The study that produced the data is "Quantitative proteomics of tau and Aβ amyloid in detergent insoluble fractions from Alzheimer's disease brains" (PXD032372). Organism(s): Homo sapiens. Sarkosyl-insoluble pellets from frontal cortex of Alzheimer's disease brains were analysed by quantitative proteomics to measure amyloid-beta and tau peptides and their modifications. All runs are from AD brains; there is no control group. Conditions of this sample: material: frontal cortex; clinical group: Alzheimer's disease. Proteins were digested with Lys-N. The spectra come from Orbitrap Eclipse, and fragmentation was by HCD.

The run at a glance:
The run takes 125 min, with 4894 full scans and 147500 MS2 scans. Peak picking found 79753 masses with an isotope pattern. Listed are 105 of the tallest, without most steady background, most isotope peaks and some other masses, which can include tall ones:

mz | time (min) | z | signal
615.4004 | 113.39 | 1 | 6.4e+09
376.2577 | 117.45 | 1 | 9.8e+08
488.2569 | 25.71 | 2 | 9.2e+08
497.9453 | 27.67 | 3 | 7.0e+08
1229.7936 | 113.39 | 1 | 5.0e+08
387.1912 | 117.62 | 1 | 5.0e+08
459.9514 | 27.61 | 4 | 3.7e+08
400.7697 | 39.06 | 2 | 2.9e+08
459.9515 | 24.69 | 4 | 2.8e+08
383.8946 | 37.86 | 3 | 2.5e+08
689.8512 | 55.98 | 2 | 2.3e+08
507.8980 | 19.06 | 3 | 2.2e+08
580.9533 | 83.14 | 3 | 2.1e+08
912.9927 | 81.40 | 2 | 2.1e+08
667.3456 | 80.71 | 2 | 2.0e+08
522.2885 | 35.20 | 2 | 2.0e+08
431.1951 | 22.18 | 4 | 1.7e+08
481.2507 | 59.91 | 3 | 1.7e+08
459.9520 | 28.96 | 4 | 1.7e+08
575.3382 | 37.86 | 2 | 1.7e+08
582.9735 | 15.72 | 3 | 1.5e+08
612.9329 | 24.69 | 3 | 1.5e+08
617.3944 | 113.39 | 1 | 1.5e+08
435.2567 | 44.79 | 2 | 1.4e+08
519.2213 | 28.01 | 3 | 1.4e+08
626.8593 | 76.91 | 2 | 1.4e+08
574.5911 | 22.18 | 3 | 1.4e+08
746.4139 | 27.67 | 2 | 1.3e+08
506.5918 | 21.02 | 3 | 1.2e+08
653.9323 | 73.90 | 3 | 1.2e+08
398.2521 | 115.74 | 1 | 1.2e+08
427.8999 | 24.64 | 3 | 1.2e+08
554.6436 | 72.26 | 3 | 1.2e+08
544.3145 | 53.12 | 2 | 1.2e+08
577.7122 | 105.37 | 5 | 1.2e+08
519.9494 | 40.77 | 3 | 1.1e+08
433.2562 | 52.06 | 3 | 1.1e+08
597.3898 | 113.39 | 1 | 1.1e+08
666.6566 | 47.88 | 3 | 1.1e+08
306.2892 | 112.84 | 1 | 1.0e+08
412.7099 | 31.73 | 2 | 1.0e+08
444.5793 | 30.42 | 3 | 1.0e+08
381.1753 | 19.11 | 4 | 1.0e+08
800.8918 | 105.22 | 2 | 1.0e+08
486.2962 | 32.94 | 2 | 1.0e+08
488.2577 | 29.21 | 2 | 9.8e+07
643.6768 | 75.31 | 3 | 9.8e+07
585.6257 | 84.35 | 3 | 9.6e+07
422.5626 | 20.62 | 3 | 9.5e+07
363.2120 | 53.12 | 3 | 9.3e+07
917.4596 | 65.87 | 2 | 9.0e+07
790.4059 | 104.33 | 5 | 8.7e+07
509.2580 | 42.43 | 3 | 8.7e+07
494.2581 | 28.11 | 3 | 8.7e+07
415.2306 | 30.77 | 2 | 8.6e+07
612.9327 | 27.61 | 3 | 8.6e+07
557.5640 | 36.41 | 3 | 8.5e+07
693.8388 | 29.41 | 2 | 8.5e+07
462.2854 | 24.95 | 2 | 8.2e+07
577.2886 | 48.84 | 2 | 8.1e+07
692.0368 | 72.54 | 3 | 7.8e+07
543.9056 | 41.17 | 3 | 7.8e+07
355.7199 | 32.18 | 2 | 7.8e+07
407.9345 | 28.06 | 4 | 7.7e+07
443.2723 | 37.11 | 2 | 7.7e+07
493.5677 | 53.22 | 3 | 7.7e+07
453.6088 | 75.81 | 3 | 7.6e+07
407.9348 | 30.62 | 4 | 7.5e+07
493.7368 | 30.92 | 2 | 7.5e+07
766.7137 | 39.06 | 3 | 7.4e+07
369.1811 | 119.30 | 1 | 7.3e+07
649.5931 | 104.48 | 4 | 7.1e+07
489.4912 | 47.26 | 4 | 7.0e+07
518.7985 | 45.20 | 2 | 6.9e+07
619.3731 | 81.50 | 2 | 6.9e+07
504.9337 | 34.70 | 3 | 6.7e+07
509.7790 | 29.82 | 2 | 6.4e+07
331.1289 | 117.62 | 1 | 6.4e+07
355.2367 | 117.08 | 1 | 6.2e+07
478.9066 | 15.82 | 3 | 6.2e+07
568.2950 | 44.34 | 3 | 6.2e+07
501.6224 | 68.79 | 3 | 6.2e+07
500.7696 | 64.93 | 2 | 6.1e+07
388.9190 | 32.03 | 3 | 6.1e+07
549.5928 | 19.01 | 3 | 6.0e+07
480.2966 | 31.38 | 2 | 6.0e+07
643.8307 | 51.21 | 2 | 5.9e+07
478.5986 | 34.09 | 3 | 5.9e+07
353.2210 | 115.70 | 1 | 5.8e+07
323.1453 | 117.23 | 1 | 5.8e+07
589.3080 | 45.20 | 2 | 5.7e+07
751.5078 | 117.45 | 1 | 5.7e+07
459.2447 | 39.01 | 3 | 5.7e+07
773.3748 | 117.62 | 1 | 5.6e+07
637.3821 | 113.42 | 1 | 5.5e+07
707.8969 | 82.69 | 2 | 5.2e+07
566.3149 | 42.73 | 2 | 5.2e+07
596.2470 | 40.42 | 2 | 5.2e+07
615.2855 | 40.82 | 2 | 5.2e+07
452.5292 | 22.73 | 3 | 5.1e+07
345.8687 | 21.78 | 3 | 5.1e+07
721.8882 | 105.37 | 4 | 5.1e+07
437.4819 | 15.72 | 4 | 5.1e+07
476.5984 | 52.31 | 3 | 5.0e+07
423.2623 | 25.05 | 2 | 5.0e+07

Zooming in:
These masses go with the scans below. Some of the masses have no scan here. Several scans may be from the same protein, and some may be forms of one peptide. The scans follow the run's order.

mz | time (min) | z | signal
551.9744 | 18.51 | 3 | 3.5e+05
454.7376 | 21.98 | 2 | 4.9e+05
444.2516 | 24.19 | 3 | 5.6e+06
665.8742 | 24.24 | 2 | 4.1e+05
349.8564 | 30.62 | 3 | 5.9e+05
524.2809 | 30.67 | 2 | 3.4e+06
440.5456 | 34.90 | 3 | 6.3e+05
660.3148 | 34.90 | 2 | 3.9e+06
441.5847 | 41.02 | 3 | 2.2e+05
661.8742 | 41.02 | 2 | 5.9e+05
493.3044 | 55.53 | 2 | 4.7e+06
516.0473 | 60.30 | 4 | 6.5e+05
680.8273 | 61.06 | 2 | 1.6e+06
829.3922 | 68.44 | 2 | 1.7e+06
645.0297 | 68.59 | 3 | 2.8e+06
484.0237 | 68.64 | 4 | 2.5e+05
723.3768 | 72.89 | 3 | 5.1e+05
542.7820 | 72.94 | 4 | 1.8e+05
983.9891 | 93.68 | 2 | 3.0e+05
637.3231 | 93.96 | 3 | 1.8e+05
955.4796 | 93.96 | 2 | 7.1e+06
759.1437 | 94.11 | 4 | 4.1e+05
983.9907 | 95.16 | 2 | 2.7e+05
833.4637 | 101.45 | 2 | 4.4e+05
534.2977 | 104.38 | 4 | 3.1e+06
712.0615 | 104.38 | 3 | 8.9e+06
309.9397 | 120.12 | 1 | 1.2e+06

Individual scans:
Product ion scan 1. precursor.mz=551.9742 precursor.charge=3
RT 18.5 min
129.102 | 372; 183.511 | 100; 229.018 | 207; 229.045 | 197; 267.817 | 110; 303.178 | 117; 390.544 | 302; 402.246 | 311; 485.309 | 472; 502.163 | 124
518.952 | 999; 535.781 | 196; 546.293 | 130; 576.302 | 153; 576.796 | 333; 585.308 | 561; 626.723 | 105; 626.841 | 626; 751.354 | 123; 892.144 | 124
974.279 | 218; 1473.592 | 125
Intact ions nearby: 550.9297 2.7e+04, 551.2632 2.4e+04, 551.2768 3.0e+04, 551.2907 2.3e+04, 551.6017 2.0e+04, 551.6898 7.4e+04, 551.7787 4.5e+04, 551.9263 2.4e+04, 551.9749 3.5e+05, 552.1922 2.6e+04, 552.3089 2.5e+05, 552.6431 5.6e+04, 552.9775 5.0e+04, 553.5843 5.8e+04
Top hit: KKLDPRREGGDQRV
Assignment confidence: toss-up, 60%
Could also be: another sequence or form - toss-up, 40%
Protein: Glutaminase kidney isoform, mitochondrial (GLS, O94925), if the peptide is right
Fragment annotation: 129.102 b2^2, 402.246 y3, 485.309 b4, 576.302 y10-18^2, 576.796 y10-17^2, 585.308 y10^2, 626.841 b11^2

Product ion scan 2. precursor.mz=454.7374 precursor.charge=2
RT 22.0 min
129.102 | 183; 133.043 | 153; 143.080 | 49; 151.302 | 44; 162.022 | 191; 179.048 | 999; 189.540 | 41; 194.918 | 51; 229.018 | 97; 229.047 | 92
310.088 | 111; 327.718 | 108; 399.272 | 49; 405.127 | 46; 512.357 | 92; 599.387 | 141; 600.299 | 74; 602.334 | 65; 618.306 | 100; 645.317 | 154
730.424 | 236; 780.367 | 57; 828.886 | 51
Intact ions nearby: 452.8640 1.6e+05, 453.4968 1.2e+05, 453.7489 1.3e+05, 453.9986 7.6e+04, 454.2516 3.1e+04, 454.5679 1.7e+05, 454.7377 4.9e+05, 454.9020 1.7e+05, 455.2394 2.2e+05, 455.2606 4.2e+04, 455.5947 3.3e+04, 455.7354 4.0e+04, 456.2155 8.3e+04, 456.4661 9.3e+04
Top hit: KKAALSMC(cam)
Assignment confidence: near certain, 99%
Protein: Prostaglandin-H2 D-isomerase (PTGDS, P41222)
Fragment annotation: 133.043 Imm-C(cam), 143.080 int AA, 179.048 y1, 310.088 y2, 399.272 b4, 512.357 b5, 599.387 b6, 730.424 b7, 780.367 y7

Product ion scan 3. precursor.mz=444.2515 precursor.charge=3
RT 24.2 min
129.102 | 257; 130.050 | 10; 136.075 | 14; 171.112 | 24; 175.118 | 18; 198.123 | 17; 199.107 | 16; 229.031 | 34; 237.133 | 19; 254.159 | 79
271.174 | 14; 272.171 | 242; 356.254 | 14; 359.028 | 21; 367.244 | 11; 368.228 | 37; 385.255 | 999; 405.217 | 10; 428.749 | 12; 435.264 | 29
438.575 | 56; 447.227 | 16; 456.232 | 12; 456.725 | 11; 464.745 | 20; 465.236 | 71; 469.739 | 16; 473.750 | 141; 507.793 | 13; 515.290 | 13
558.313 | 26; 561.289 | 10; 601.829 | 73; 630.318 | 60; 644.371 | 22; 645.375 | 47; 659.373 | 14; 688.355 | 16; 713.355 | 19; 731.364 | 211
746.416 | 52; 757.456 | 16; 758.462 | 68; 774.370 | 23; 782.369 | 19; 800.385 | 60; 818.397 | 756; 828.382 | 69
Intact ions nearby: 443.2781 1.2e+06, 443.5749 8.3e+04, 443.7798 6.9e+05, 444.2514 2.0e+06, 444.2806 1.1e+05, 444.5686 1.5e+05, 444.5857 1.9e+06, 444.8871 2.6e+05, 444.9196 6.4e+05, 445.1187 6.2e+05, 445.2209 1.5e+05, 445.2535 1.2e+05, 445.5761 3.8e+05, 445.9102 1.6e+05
Top hit: KSTGLRTSDPRL
Assignment confidence: very likely, 90%
Protein: Glutaminase kidney isoform, mitochondrial (GLS, O94925)
Fragment annotation: 198.123 b2-18, 199.107 b2-17, 271.174 y2-17, 367.244 y3-18, 368.228 y3-17, 385.255 y3, 438.575 parent-17^3, 464.745 b9-18^2, 465.236 b9-17^2, 473.750 b9^2, 507.793 y9^2, 558.313 y10^2, 601.829 y11^2, 688.355 y6

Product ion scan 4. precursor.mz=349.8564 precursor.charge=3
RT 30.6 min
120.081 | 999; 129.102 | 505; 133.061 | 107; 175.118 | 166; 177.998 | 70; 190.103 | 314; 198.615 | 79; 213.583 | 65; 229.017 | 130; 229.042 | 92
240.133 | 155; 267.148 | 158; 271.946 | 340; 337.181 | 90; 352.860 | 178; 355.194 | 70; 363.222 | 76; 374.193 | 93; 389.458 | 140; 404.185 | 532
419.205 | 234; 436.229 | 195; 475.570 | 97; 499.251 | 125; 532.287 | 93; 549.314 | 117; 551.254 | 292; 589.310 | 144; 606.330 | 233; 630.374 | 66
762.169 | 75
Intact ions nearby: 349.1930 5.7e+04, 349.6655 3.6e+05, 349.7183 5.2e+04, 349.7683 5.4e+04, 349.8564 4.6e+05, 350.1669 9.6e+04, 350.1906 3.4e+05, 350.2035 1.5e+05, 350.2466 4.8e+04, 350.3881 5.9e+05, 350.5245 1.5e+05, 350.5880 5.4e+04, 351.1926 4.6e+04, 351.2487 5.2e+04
Top hit: KEPSGLRFN
Assignment confidence: near certain, 99%
Protein: Glutaminase kidney isoform, mitochondrial (GLS, O94925)
Fragment annotation: 120.081 Imm-F, 133.061 y1, 240.133 b2-18, 355.194 b3, 419.205 y3-17, 436.229 y3, 499.251 b5, 532.287 y4-17, 549.314 y4, 589.310 y5-17, 606.330 y5

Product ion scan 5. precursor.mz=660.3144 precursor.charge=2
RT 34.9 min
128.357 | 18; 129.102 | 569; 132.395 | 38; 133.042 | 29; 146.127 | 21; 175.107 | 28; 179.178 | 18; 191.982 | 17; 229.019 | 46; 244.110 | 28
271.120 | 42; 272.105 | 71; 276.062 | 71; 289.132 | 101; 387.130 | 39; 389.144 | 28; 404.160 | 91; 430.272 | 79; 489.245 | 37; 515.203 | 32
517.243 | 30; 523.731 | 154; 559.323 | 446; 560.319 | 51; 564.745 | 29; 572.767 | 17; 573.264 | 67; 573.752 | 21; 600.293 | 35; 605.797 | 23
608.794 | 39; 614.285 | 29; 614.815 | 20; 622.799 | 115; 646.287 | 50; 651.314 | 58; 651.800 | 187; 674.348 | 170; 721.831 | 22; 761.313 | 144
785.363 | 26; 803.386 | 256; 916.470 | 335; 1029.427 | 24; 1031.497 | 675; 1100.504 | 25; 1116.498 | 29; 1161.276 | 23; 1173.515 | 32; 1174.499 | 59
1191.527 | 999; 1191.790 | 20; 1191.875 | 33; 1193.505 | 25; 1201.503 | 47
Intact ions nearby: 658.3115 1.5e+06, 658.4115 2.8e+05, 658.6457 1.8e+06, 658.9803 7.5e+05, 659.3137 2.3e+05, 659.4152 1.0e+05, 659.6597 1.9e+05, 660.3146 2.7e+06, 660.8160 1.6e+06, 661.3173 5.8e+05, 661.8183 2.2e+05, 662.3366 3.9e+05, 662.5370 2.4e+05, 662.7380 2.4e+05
Top hit: KC(cam)DLEDERVVG
Assignment confidence: near certain, 99%
Protein: Ras-related protein Rap-1A (RAP1A, P62834) (or a close relative)
Fragment annotation: 133.042 Imm-C(cam), 175.107 y2, 271.120 b2-18, 272.105 b2-17, 276.062 int C(cam)D, 289.132 b2, 387.130 b3-17, 404.160 b3, 430.272 y4, 489.245 a4, 517.243 b4, 523.731 b8^2, 559.323 y5, 573.264 b9^2, 614.285 b10-17^2, 622.799 b10^2, 646.287 b5, 651.314 parent-18^2, 651.800 parent-17^2, 674.348 y6, 761.313 b6, 803.386 y7, 916.470 y8, 1029.427 b8-17, 1031.497 y9, 1173.515 y10-18, 1174.499 y10-17, 1191.527 y10

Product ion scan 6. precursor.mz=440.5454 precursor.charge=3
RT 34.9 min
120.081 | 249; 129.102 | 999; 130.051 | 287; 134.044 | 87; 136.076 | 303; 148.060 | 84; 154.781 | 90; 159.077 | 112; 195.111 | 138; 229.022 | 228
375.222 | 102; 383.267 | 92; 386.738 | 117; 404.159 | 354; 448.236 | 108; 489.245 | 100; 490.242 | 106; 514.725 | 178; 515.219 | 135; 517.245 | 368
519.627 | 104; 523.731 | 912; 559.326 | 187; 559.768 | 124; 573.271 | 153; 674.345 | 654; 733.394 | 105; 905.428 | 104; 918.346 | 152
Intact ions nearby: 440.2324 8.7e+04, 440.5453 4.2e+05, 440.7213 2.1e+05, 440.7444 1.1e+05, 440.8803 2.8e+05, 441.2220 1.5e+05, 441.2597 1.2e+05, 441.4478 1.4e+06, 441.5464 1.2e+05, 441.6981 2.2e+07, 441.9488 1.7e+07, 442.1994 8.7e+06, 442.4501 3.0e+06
Same neutral mass as scan 5, at another charge and at about the same time. Shared peaks include that scan's b3, b4, b8^2, b9^2, y5 and y6.
Top hit: KC(cam)DLEDERVVG
Assignment confidence: near certain, 99%
Protein: Ras-related protein Rap-1A (RAP1A, P62834) (or a close relative)
Fragment annotation: 404.159 b3, 489.245 a4, 514.725 b8-18^2, 515.219 b8-17^2, 517.245 b4, 523.731 b8^2, 559.326 y5, 573.271 b9^2, 674.345 y6

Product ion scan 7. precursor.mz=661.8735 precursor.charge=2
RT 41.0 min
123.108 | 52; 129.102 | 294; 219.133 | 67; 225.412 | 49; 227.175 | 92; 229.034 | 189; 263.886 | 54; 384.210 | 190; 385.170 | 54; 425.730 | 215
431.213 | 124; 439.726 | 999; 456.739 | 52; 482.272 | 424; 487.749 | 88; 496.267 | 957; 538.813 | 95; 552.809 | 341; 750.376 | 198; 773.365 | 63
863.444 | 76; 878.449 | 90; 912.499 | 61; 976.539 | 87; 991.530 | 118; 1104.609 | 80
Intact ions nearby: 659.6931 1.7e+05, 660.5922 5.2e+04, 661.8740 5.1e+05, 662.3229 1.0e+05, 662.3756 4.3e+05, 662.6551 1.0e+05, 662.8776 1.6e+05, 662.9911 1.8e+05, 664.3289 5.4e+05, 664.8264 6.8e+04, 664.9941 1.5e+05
Top hit: KLNEQHQLILS
Assignment confidence: very likely, 90%
Protein: Stromal membrane-associated protein 1 (SMAP1, Q8IYB5)
Fragment annotation: 219.133 y2, 227.175 int LI, 431.213 b7-17^2, 439.726 b7^2, 487.749 b8-17^2, 496.267 b8^2, 552.809 b9^2, 878.449 b7, 991.530 b8, 1104.609 b9

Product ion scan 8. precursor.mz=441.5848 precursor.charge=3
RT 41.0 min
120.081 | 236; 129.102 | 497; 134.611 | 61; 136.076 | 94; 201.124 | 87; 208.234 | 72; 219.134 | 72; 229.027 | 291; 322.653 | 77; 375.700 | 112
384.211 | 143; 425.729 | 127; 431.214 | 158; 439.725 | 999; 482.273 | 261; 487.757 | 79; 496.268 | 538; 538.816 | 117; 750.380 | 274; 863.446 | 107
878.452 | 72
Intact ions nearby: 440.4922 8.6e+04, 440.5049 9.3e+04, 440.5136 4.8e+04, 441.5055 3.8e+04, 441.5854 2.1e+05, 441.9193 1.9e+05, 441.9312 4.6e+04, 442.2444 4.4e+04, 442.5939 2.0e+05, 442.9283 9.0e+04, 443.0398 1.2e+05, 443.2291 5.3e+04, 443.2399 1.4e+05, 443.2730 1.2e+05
The same neutral mass as scan 7, at another charge and at about the same time. Recurring here: scan 7's b7, b7^2, b8^2 and y2.
Top hit: KLNEQHQLILS
Assignment confidence: very likely, 90%
Protein: Stromal membrane-associated protein 1 (SMAP1, Q8IYB5)
Fragment annotation: 201.124 y2-18, 219.134 y2, 375.700 b6^2, 431.214 b7-17^2, 439.725 b7^2, 487.757 b8-17^2, 496.268 b8^2, 750.380 b6, 878.452 b7

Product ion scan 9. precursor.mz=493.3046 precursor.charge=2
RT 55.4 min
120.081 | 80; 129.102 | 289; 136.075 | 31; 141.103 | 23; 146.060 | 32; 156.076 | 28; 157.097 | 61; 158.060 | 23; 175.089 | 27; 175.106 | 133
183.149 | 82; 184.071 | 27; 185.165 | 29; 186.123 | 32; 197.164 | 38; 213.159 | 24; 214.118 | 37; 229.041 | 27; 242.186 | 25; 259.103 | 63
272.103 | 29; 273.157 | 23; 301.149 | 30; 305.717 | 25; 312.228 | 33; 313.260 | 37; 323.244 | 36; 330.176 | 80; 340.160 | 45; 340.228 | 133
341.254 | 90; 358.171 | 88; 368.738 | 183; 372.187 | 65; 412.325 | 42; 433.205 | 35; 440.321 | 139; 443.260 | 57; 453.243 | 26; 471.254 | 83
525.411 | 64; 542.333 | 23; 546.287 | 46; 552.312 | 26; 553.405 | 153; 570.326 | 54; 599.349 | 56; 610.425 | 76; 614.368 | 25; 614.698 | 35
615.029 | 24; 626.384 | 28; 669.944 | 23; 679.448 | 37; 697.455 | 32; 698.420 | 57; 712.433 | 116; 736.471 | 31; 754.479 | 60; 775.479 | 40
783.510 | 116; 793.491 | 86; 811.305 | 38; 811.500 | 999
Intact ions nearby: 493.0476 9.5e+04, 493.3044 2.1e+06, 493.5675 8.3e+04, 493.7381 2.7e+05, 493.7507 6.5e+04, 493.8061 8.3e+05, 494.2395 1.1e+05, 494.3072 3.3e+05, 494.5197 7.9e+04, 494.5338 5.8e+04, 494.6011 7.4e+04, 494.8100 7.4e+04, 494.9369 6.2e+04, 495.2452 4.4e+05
Top hit: KLVVLGSGGVG
Assignment confidence: near certain, 99%
Protein: Ras-related protein Rap-1A (RAP1A, P62834) (or a close relative)
Fragment annotation: 157.097 y2-18, 175.106 y2, 185.165 int LV-28, 213.159 int LV, 214.118 y3-18, 242.186 b2, 259.103 int GSGG, 301.149 int SGGV, 305.717 b6^2, 312.228 int LVV, 313.260 a3, 323.244 b3-18, 340.228 b7-18^2, 341.254 b3, 358.171 y5-18, 368.738 b8-18^2, 412.325 a4, 433.205 y6, 440.321 b4, 525.411 a5, 546.287 y7, 553.405 b5, 610.425 b6, 679.448 b7-18, 697.455 b7, 736.471 b8-18, 754.479 b8, 783.510 a9, 793.491 b9-18, 811.500 b9

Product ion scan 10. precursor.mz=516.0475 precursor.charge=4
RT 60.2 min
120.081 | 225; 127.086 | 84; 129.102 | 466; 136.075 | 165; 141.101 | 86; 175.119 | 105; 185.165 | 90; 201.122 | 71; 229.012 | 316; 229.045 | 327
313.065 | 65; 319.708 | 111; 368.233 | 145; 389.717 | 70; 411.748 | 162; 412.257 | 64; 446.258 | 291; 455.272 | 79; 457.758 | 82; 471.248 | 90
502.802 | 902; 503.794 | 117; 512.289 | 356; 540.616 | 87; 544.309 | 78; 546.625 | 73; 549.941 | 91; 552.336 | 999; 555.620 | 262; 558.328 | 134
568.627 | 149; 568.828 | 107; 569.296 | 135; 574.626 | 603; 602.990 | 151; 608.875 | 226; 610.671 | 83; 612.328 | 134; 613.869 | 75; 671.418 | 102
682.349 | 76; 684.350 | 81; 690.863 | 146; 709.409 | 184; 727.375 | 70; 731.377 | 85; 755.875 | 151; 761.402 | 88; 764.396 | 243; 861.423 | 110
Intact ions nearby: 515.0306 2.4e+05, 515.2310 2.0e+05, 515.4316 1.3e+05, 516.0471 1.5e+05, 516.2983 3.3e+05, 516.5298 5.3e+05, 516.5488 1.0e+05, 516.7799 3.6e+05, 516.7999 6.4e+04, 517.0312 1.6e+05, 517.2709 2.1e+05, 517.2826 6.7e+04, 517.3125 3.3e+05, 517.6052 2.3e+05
Top hit: KKC(cam)VQSNIVLLTQAFRR
Assignment confidence: near certain, 99%
Protein: Glutaminase kidney isoform, mitochondrial (GLS, O94925)
Fragment annotation: 120.081 Imm-F, 129.102 b2^2, 175.119 y1, 389.717 y6^2, 446.258 y7^2, 471.248 b8-17^2, 502.802 y8^2, 552.336 y9^2, 608.875 y10^2, 709.409 y12^2, 731.377 b6, 761.402 y6-17

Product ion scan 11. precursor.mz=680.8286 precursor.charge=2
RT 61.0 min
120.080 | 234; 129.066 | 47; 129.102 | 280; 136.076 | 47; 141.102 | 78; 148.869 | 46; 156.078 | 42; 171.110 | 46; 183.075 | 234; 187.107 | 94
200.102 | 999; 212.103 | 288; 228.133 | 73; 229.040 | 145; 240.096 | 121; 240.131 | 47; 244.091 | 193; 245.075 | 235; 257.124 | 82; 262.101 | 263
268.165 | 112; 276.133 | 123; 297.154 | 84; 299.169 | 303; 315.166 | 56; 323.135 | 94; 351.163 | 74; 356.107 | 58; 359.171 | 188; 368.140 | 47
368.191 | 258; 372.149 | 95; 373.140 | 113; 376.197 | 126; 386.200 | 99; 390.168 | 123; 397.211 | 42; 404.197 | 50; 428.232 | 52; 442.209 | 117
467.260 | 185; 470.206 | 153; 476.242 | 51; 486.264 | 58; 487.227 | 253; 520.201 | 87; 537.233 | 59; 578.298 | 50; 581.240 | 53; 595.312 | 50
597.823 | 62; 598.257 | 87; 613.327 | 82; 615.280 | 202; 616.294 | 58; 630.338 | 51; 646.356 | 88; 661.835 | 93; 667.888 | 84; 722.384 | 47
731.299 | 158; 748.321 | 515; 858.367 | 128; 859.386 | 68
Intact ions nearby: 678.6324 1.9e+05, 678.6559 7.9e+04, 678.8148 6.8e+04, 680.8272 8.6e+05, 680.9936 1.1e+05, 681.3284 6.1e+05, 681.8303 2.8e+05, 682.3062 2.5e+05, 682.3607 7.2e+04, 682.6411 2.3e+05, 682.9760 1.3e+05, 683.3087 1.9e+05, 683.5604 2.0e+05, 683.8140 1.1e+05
Top hit: AQVSVQPNFQQD
Assignment confidence: near certain, 99%
Protein: Prostaglandin-H2 D-isomerase (PTGDS, P41222)
Fragment annotation: 120.080 Imm-F, 183.075 b2-17, 187.107 int VS, 200.102 b2, 212.103 int PN, 228.133 int QV, 244.091 y2-18, 245.075 y2-17, 257.124 int QQ, 262.101 y2, 276.133 int FQ, 297.154 int QVS-18, 299.169 b3, 315.166 int QVS, 359.171 int PNF, 368.191 b4-18, 372.149 y3-18, 373.140 y3-17, 386.200 b4, 467.260 b5-18, 487.227 int QPNF, 520.201 y4-17, 537.233 y4, 595.312 b6-18, 613.327 b6, 615.280 int PNFQQ, 731.299 y6-17, 748.321 y6, 858.367 y7-18

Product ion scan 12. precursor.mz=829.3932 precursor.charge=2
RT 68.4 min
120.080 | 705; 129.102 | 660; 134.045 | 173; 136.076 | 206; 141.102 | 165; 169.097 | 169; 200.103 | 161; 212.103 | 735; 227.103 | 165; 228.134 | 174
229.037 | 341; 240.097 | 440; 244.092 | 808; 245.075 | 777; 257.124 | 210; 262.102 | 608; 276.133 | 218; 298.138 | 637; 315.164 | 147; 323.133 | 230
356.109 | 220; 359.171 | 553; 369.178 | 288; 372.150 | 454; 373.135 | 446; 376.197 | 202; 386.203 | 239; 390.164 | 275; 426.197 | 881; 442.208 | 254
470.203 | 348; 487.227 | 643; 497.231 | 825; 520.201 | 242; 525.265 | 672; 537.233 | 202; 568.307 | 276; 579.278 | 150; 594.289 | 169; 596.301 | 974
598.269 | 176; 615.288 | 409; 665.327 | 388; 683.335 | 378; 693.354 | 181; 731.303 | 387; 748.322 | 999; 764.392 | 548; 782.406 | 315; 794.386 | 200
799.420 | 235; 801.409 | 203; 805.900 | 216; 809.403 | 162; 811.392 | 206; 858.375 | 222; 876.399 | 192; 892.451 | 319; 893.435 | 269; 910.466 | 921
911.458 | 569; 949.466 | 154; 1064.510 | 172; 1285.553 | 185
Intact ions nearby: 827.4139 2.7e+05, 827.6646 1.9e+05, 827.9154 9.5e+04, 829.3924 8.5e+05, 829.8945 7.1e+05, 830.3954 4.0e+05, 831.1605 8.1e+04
Against scan 11, the neutral mass is about 297.13 Da heavier. The peaks in common include that scan's y2, y4 and y6. Shifted by that mass: that scan's b2 to 497.231 (b5 here), b3 to 596.301 (b6 here), b4 to 683.335 (b7 here), b6 to 910.466 (b9 here).
Top hit: APEAQVSVQPNFQQD
Assignment confidence: near certain, 99%
Protein: Prostaglandin-H2 D-isomerase (PTGDS, P41222)
Fragment annotation: 120.080 Imm-F, 134.045 y1, 141.102 a2, 169.097 b2, 200.103 int AQ, 212.103 int PN, 227.103 int PE, 228.134 int QV, 244.092 y2-18, 245.075 y2-17, 257.124 int QQ, 262.102 y2, 276.133 int FQ, 298.138 b3, 315.164 int QVS, 359.171 int PNF, 369.178 b4, 372.150 y3-18, 373.135 y3-17, 386.203 int AQVS, 390.164 y3, 426.197 int PEAQ, 487.227 int QPNF, 497.231 b5, 520.201 y4-17, 525.265 int PEAQV, 537.233 y4, 568.307 a6, 579.278 b6-17, 596.301 b6, 615.288 int PNFQQ, 665.327 b7-18, 683.335 b7, 731.303 y6-17, 748.322 y6, 764.392 b8-18, 782.406 b8, 858.375 y7-18, 876.399 y7, 892.451 b9-18, 893.435 b9-17, 910.466 b9

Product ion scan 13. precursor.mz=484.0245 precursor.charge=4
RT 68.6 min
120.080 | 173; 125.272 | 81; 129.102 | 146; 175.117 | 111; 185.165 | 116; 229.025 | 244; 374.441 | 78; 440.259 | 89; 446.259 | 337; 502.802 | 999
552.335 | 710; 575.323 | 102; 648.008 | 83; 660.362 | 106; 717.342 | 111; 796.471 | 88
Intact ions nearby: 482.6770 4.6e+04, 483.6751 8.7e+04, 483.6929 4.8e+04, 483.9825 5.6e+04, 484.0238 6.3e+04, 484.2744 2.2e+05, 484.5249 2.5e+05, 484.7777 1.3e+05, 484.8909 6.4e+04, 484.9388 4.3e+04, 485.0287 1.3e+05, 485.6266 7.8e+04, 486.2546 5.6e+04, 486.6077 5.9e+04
Relative to scan 10, the neutral mass is about 128.09 Da lighter. The peaks in common include scan 10's y1, y7^2, y8^2 and y9^2.
Top hit: KC(cam)VQSNIVLLTQAFRR
Assignment confidence: very likely, 90%
Protein: Glutaminase kidney isoform, mitochondrial (GLS, O94925)
Fragment annotation: 120.080 Imm-F, 175.117 y1, 446.259 y7^2, 502.802 y8^2, 552.335 y9^2

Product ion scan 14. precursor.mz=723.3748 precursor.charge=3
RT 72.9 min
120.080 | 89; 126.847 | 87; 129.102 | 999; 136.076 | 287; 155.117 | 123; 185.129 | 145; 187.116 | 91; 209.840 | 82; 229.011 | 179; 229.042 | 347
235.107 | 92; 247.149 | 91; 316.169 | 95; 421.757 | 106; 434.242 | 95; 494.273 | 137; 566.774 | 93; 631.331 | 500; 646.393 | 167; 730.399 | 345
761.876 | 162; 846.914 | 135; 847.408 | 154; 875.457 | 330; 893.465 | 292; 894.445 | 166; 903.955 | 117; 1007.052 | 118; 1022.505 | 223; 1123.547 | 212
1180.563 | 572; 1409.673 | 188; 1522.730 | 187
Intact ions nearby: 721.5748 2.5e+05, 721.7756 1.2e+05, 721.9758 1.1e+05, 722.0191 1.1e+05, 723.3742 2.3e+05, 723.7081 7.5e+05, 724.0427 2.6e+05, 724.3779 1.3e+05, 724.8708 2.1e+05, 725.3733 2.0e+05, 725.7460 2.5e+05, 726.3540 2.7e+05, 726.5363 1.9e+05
Top hit: KYAIAVNDLGTEYVHRYVG
Assignment confidence: near certain, 99%
Protein: Glutaminase kidney isoform, mitochondrial (GLS, O94925)
Fragment annotation: 136.076 Imm-Y, 185.129 int AI, 235.107 int YA, 316.169 y5^2, 494.273 y4, 631.331 y5, 646.393 b6, 730.399 y6, 761.876 y13^2, 846.914 y15^2, 847.408 y15^2 13C, 875.457 b8, 893.465 y7, 894.445 y16-18^2, 1022.505 y8, 1123.547 y9, 1180.563 y10, 1522.730 y13

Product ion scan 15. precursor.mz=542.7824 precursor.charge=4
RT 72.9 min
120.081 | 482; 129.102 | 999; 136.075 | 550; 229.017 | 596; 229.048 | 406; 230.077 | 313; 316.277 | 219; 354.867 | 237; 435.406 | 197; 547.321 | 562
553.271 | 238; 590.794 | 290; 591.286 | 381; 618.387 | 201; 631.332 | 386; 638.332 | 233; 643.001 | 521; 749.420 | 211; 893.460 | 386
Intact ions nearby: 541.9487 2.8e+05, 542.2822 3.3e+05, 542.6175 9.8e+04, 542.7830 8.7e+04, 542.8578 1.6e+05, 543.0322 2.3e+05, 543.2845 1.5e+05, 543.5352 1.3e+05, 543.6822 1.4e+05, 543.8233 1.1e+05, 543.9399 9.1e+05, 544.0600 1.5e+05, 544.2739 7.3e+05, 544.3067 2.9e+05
Top hit: KYAIAVNDLGTEYVHRYVG
Assignment confidence: toss-up, 60%
Could also be: another sequence or form - toss-up, 40%
Protein: Glutaminase kidney isoform, mitochondrial (GLS, O94925), if the peptide is right
Fragment annotation: 136.075 Imm-Y, 547.321 b5, 553.271 y9-18^2, 590.794 y10^2, 631.332 y5, 638.332 b12^2, 893.460 y7

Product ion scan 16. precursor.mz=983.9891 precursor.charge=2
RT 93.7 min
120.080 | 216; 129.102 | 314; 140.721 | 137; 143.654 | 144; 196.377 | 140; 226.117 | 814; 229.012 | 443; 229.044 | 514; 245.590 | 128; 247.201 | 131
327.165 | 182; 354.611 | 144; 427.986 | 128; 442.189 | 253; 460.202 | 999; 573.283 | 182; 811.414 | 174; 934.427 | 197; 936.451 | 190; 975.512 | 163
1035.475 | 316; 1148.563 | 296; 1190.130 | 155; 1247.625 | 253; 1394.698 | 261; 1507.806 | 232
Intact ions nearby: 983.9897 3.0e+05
Top hit: KAQGFTED(cam)TIVFLPQTD
Assignment confidence: long shot, 15%
Could also be: KAQGFTE(cam)DTIVFLPQTD - long shot, 15%; (cam)-KAQGFTEDTIVFLPQTD - long shot, 5%; another sequence or form - likely, 65%
Same sequence; the site is what is uncertain.
Protein: Prostaglandin-H2 D-isomerase (PTGDS, P41222), if the peptide is right
Fragment annotation (best match): 120.080 Imm-F, 226.117 int PQ, 327.165 int PQT, 442.189 y4-18, 460.202 y4, 573.283 y5, 934.427 b8, 1035.475 b9, 1148.563 b10, 1247.625 b11, 1394.698 b12, 1507.806 b13

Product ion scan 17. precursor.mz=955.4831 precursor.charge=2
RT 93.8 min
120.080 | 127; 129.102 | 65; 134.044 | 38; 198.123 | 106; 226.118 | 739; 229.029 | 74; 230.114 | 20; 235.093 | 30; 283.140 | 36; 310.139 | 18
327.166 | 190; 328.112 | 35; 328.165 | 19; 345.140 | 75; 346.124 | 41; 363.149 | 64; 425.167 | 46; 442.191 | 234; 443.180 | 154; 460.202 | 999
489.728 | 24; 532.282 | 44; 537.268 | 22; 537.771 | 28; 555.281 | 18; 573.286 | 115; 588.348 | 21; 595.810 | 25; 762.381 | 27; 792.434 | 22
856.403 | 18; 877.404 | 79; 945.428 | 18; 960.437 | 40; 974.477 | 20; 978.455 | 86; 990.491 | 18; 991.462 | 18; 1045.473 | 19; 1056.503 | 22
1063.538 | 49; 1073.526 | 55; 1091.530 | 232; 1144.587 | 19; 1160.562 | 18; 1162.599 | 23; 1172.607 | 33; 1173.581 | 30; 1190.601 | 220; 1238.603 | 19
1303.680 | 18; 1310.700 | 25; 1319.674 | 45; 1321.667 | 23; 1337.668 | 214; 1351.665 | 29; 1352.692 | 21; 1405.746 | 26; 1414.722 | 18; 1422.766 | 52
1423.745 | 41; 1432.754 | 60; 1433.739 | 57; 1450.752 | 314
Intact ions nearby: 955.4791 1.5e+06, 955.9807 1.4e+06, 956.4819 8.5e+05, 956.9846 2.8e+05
Top hit: KAQGFTEDTIVFLPQTD
Assignment confidence: near certain, 99%
Protein: Prostaglandin-H2 D-isomerase (PTGDS, P41222)
Fragment annotation: 120.080 Imm-F, 134.044 y1, 198.123 int PQ-28, 226.118 int PQ, 230.114 int QT, 235.093 y2, 327.166 int PQT, 345.140 y3-18, 346.124 y3-17, 363.149 y3, 442.191 y4-18, 443.180 y4-17, 460.202 y4, 489.728 b9^2, 532.282 b5, 537.268 b10-18^2, 537.771 b10-18^2 13C, 555.281 y5-18, 573.286 y5, 595.810 b11^2, 762.381 b7, 877.404 b8, 960.437 b9-18, 978.455 b9, 1063.538 a10, 1073.526 b10-18, 1091.530 b10, 1162.599 a11, 1172.607 b11-18, 1173.581 b11-17, 1190.601 b11, 1319.674 b12-18, 1337.668 b12, 1422.766 a13, 1432.754 b13-18, 1433.739 b13-17, 1450.752 b13

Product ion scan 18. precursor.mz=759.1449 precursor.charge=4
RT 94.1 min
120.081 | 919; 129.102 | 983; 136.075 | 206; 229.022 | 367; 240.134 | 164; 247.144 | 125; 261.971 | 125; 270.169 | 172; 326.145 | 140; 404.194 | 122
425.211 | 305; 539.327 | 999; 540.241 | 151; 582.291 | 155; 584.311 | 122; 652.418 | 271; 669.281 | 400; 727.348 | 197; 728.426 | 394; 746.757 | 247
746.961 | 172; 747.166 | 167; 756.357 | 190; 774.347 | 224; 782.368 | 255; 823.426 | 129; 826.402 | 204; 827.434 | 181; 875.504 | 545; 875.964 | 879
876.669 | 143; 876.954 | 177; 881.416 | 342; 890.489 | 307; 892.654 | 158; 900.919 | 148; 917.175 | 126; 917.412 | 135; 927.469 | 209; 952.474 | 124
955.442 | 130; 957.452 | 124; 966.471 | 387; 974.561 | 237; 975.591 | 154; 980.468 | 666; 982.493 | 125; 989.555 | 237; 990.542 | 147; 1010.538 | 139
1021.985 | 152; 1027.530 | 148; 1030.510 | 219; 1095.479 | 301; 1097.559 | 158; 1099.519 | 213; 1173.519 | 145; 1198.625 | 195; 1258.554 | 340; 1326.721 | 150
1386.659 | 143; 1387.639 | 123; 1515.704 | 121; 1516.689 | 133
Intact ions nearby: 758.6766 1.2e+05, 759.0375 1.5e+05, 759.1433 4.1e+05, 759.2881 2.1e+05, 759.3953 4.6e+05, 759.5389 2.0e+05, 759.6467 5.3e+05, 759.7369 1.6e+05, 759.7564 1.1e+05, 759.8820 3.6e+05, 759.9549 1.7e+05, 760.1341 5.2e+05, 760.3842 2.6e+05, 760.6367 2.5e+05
Top hit: KSALTVQFVQGIFVEKYDPTIEDSYR
Assignment confidence: near certain, 99%
Protein: Ras-related protein Rap-1A (RAP1A, P62834) (or a close relative)
Fragment annotation: 120.081 Imm-F, 136.075 Imm-Y, 326.145 y5-18^2, 425.211 y3, 540.241 y4, 669.281 y5, 728.426 b7, 782.368 y6, 875.504 b8, 881.416 y14^2, 957.452 y16-18^2, 966.471 y16^2, 974.561 b9, 980.468 y8, 1021.985 y17-17^2, 1030.510 y17^2, 1095.479 y9, 1258.554 y10, 1386.659 y11, 1515.704 y12

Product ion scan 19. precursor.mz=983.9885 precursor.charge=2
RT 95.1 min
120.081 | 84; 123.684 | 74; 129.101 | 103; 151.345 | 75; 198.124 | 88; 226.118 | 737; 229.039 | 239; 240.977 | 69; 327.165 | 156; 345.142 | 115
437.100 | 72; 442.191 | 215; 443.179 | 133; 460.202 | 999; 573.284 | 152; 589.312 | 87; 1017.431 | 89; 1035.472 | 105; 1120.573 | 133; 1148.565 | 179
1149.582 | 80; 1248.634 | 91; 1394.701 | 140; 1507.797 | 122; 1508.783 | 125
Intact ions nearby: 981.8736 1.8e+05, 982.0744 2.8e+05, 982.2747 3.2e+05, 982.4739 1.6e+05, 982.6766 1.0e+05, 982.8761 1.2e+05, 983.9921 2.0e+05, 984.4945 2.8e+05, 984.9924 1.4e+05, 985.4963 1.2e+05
Top hit: (cam)-KAQGFTEDTIVFLPQTD
Assignment confidence: long shot, 25%
Could also be: K(cam)AQGFTEDTIVFLPQTD - long shot, 5%; another sequence or form - likely, 70%
Same sequence; the site is what is uncertain.
Protein: Prostaglandin-H2 D-isomerase (PTGDS, P41222), if the peptide is right
Fragment annotation (best match): 120.081 Imm-F, 198.124 int PQ-28, 226.118 int PQ, 327.165 int PQT, 345.142 y3-18, 442.191 y4-18, 443.179 y4-17, 460.202 y4, 573.284 y5, 589.312 b5, 1035.472 b9, 1120.573 a10, 1148.565 b10, 1394.701 b12, 1507.797 b13

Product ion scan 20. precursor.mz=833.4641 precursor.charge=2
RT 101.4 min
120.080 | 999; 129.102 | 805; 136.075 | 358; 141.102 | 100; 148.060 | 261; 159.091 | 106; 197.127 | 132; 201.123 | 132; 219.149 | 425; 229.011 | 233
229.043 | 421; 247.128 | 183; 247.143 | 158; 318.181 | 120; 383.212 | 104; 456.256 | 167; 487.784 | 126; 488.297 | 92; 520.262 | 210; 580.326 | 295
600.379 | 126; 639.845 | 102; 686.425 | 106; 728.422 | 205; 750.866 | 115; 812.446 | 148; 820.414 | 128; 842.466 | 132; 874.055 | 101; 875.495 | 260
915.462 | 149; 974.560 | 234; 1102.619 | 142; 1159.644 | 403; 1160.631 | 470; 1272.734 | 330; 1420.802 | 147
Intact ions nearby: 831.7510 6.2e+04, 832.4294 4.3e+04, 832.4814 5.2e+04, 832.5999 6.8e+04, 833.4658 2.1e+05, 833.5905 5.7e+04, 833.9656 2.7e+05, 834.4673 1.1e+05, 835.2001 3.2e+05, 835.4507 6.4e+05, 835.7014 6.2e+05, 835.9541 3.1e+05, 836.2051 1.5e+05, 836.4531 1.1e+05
Relative to scan 18, this peptide measures about 1367.64 Da lighter. Shared peaks include scan 18's b7, b8 and b9.
Top hit: KSALTVQFVQGIFVE
Assignment confidence: near certain, 99%
Protein: Ras-related protein Rap-1A (RAP1A, P62834) (or a close relative)
Fragment annotation: 120.080 Imm-F, 148.060 y1, 201.123 int TV, 219.149 int FV-28, 247.128 y2, 247.143 int FV, 318.181 int GIF, 487.784 b9^2, 580.326 b11^2, 728.422 b7, 875.495 b8, 974.560 b9, 1102.619 b10, 1159.644 b11, 1272.734 b12

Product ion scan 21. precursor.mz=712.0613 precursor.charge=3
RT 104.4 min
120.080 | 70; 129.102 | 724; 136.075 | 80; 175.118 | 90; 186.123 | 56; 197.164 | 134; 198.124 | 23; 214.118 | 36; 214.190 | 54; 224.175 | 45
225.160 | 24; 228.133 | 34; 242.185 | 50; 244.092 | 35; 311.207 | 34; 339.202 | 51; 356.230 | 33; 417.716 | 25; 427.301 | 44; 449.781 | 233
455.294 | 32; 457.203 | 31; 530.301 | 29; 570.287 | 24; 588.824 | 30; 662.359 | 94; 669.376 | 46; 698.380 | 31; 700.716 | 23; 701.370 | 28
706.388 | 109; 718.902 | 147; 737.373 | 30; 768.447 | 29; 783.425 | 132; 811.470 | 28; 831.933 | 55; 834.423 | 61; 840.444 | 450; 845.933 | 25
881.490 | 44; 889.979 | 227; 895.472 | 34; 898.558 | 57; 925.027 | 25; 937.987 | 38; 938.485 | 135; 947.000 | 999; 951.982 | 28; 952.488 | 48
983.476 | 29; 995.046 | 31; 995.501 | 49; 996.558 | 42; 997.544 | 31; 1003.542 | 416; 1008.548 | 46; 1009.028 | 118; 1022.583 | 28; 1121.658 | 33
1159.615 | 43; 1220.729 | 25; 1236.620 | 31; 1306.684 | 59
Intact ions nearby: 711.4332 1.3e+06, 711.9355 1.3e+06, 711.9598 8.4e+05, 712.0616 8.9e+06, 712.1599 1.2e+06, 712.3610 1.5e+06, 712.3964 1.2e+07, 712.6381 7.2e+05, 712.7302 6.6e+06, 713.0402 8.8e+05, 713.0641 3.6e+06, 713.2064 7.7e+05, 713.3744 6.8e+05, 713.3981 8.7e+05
Top hit: KINVNEIFYDLVRQINR
Assignment confidence: near certain, 99%
Protein: Ras-related protein Rap-1A (RAP1A, P62834) (or a close relative)
Fragment annotation: 120.080 Imm-F, 136.075 Imm-Y, 175.118 y1, 186.123 int NV-28, 214.118 int NV, 214.190 a2, 224.175 b2-18, 225.160 b2-17, 228.133 int IN, 242.185 b2, 244.092 int NE, 339.202 b3-17, 356.230 b3, 427.301 a4, 449.781 y7^2, 455.294 b4, 457.203 int NVNE, 530.301 y4, 588.824 y9^2, 662.359 y10^2, 669.376 y5-17, 698.380 b6, 706.388 parent-17^3, 718.902 y11^2, 768.447 y6-17, 783.425 y12^2, 811.470 b7, 831.933 y13-17^2, 840.444 y13^2, 889.979 y14^2, 898.558 y7, 937.987 y15-18^2, 938.485 y15-17^2, 947.000 y15^2, 996.558 y8-17, 1003.542 y16^2, 1159.615 y9-17, 1236.620 b10, 1306.684 y10-17

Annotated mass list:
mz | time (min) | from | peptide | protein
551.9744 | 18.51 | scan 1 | KKLDPRREGGDQRV (uncertain) | GLS, if the peptide is right
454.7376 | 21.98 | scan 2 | KKAALSMC(cam) | PTGDS
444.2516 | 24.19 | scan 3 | KSTGLRTSDPRL | GLS
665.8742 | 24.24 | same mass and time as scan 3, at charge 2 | KSTGLRTSDPRL | GLS
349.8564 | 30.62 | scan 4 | KEPSGLRFN | GLS
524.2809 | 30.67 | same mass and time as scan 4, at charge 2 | KEPSGLRFN | GLS
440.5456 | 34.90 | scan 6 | KC(cam)DLEDERVVG | RAP1A (or a close relative)
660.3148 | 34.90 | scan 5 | KC(cam)DLEDERVVG | RAP1A (or a close relative)
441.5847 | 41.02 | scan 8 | KLNEQHQLILS | SMAP1
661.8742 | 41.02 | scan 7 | KLNEQHQLILS | SMAP1
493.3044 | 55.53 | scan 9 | KLVVLGSGGVG | RAP1A (or a close relative)
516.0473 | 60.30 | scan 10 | KKC(cam)VQSNIVLLTQAFRR | GLS
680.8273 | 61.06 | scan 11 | AQVSVQPNFQQD | PTGDS
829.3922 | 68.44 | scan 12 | APEAQVSVQPNFQQD | PTGDS
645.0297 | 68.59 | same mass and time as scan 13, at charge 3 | KC(cam)VQSNIVLLTQAFRR | GLS
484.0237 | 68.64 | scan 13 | KC(cam)VQSNIVLLTQAFRR | GLS
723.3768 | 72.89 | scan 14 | KYAIAVNDLGTEYVHRYVG | GLS
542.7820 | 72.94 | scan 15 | KYAIAVNDLGTEYVHRYVG (uncertain) | GLS, if the peptide is right
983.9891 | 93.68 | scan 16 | KAQGFTED(cam)TIVFLPQTD (only a guess) | PTGDS, if the peptide is right
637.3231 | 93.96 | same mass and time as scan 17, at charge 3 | KAQGFTEDTIVFLPQTD | PTGDS
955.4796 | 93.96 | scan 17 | KAQGFTEDTIVFLPQTD | PTGDS
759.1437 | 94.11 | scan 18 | KSALTVQFVQGIFVEKYDPTIEDSYR | RAP1A (or a close relative)
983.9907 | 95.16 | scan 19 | (cam)-KAQGFTEDTIVFLPQTD (only a guess) | PTGDS, if the peptide is right
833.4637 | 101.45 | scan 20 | KSALTVQFVQGIFVE | RAP1A (or a close relative)
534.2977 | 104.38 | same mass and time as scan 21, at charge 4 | KINVNEIFYDLVRQINR | RAP1A (or a close relative)
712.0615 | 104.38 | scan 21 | KINVNEIFYDLVRQINR | RAP1A (or a close relative)
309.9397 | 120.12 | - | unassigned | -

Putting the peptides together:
- Scans 2, 11, 12 and 17: 4 peptides of Prostaglandin-H2 D-isomerase (PTGDS, P41222). These scans cover residues 23-37, 58-65 and 168-184 of its 190 residues. Scans 16 and 19 may belong here too.
- Scans 3, 4, 10, 13 and 14: 5 peptides of Glutaminase kidney isoform, mitochondrial (GLS, O94925). These scans cover residues 164-175, 201-217 and 292-319 of its 669 residues. Scans 1 and 15 may belong here too.
- Scans 5, 6, 9, 18, 20 and 21: 5 peptides of Ras-related protein Rap-1A (RAP1A, P62834). These scans cover residues 5-41, 117-127 and 151-167 of its 184 residues. Each could also come from a close relative.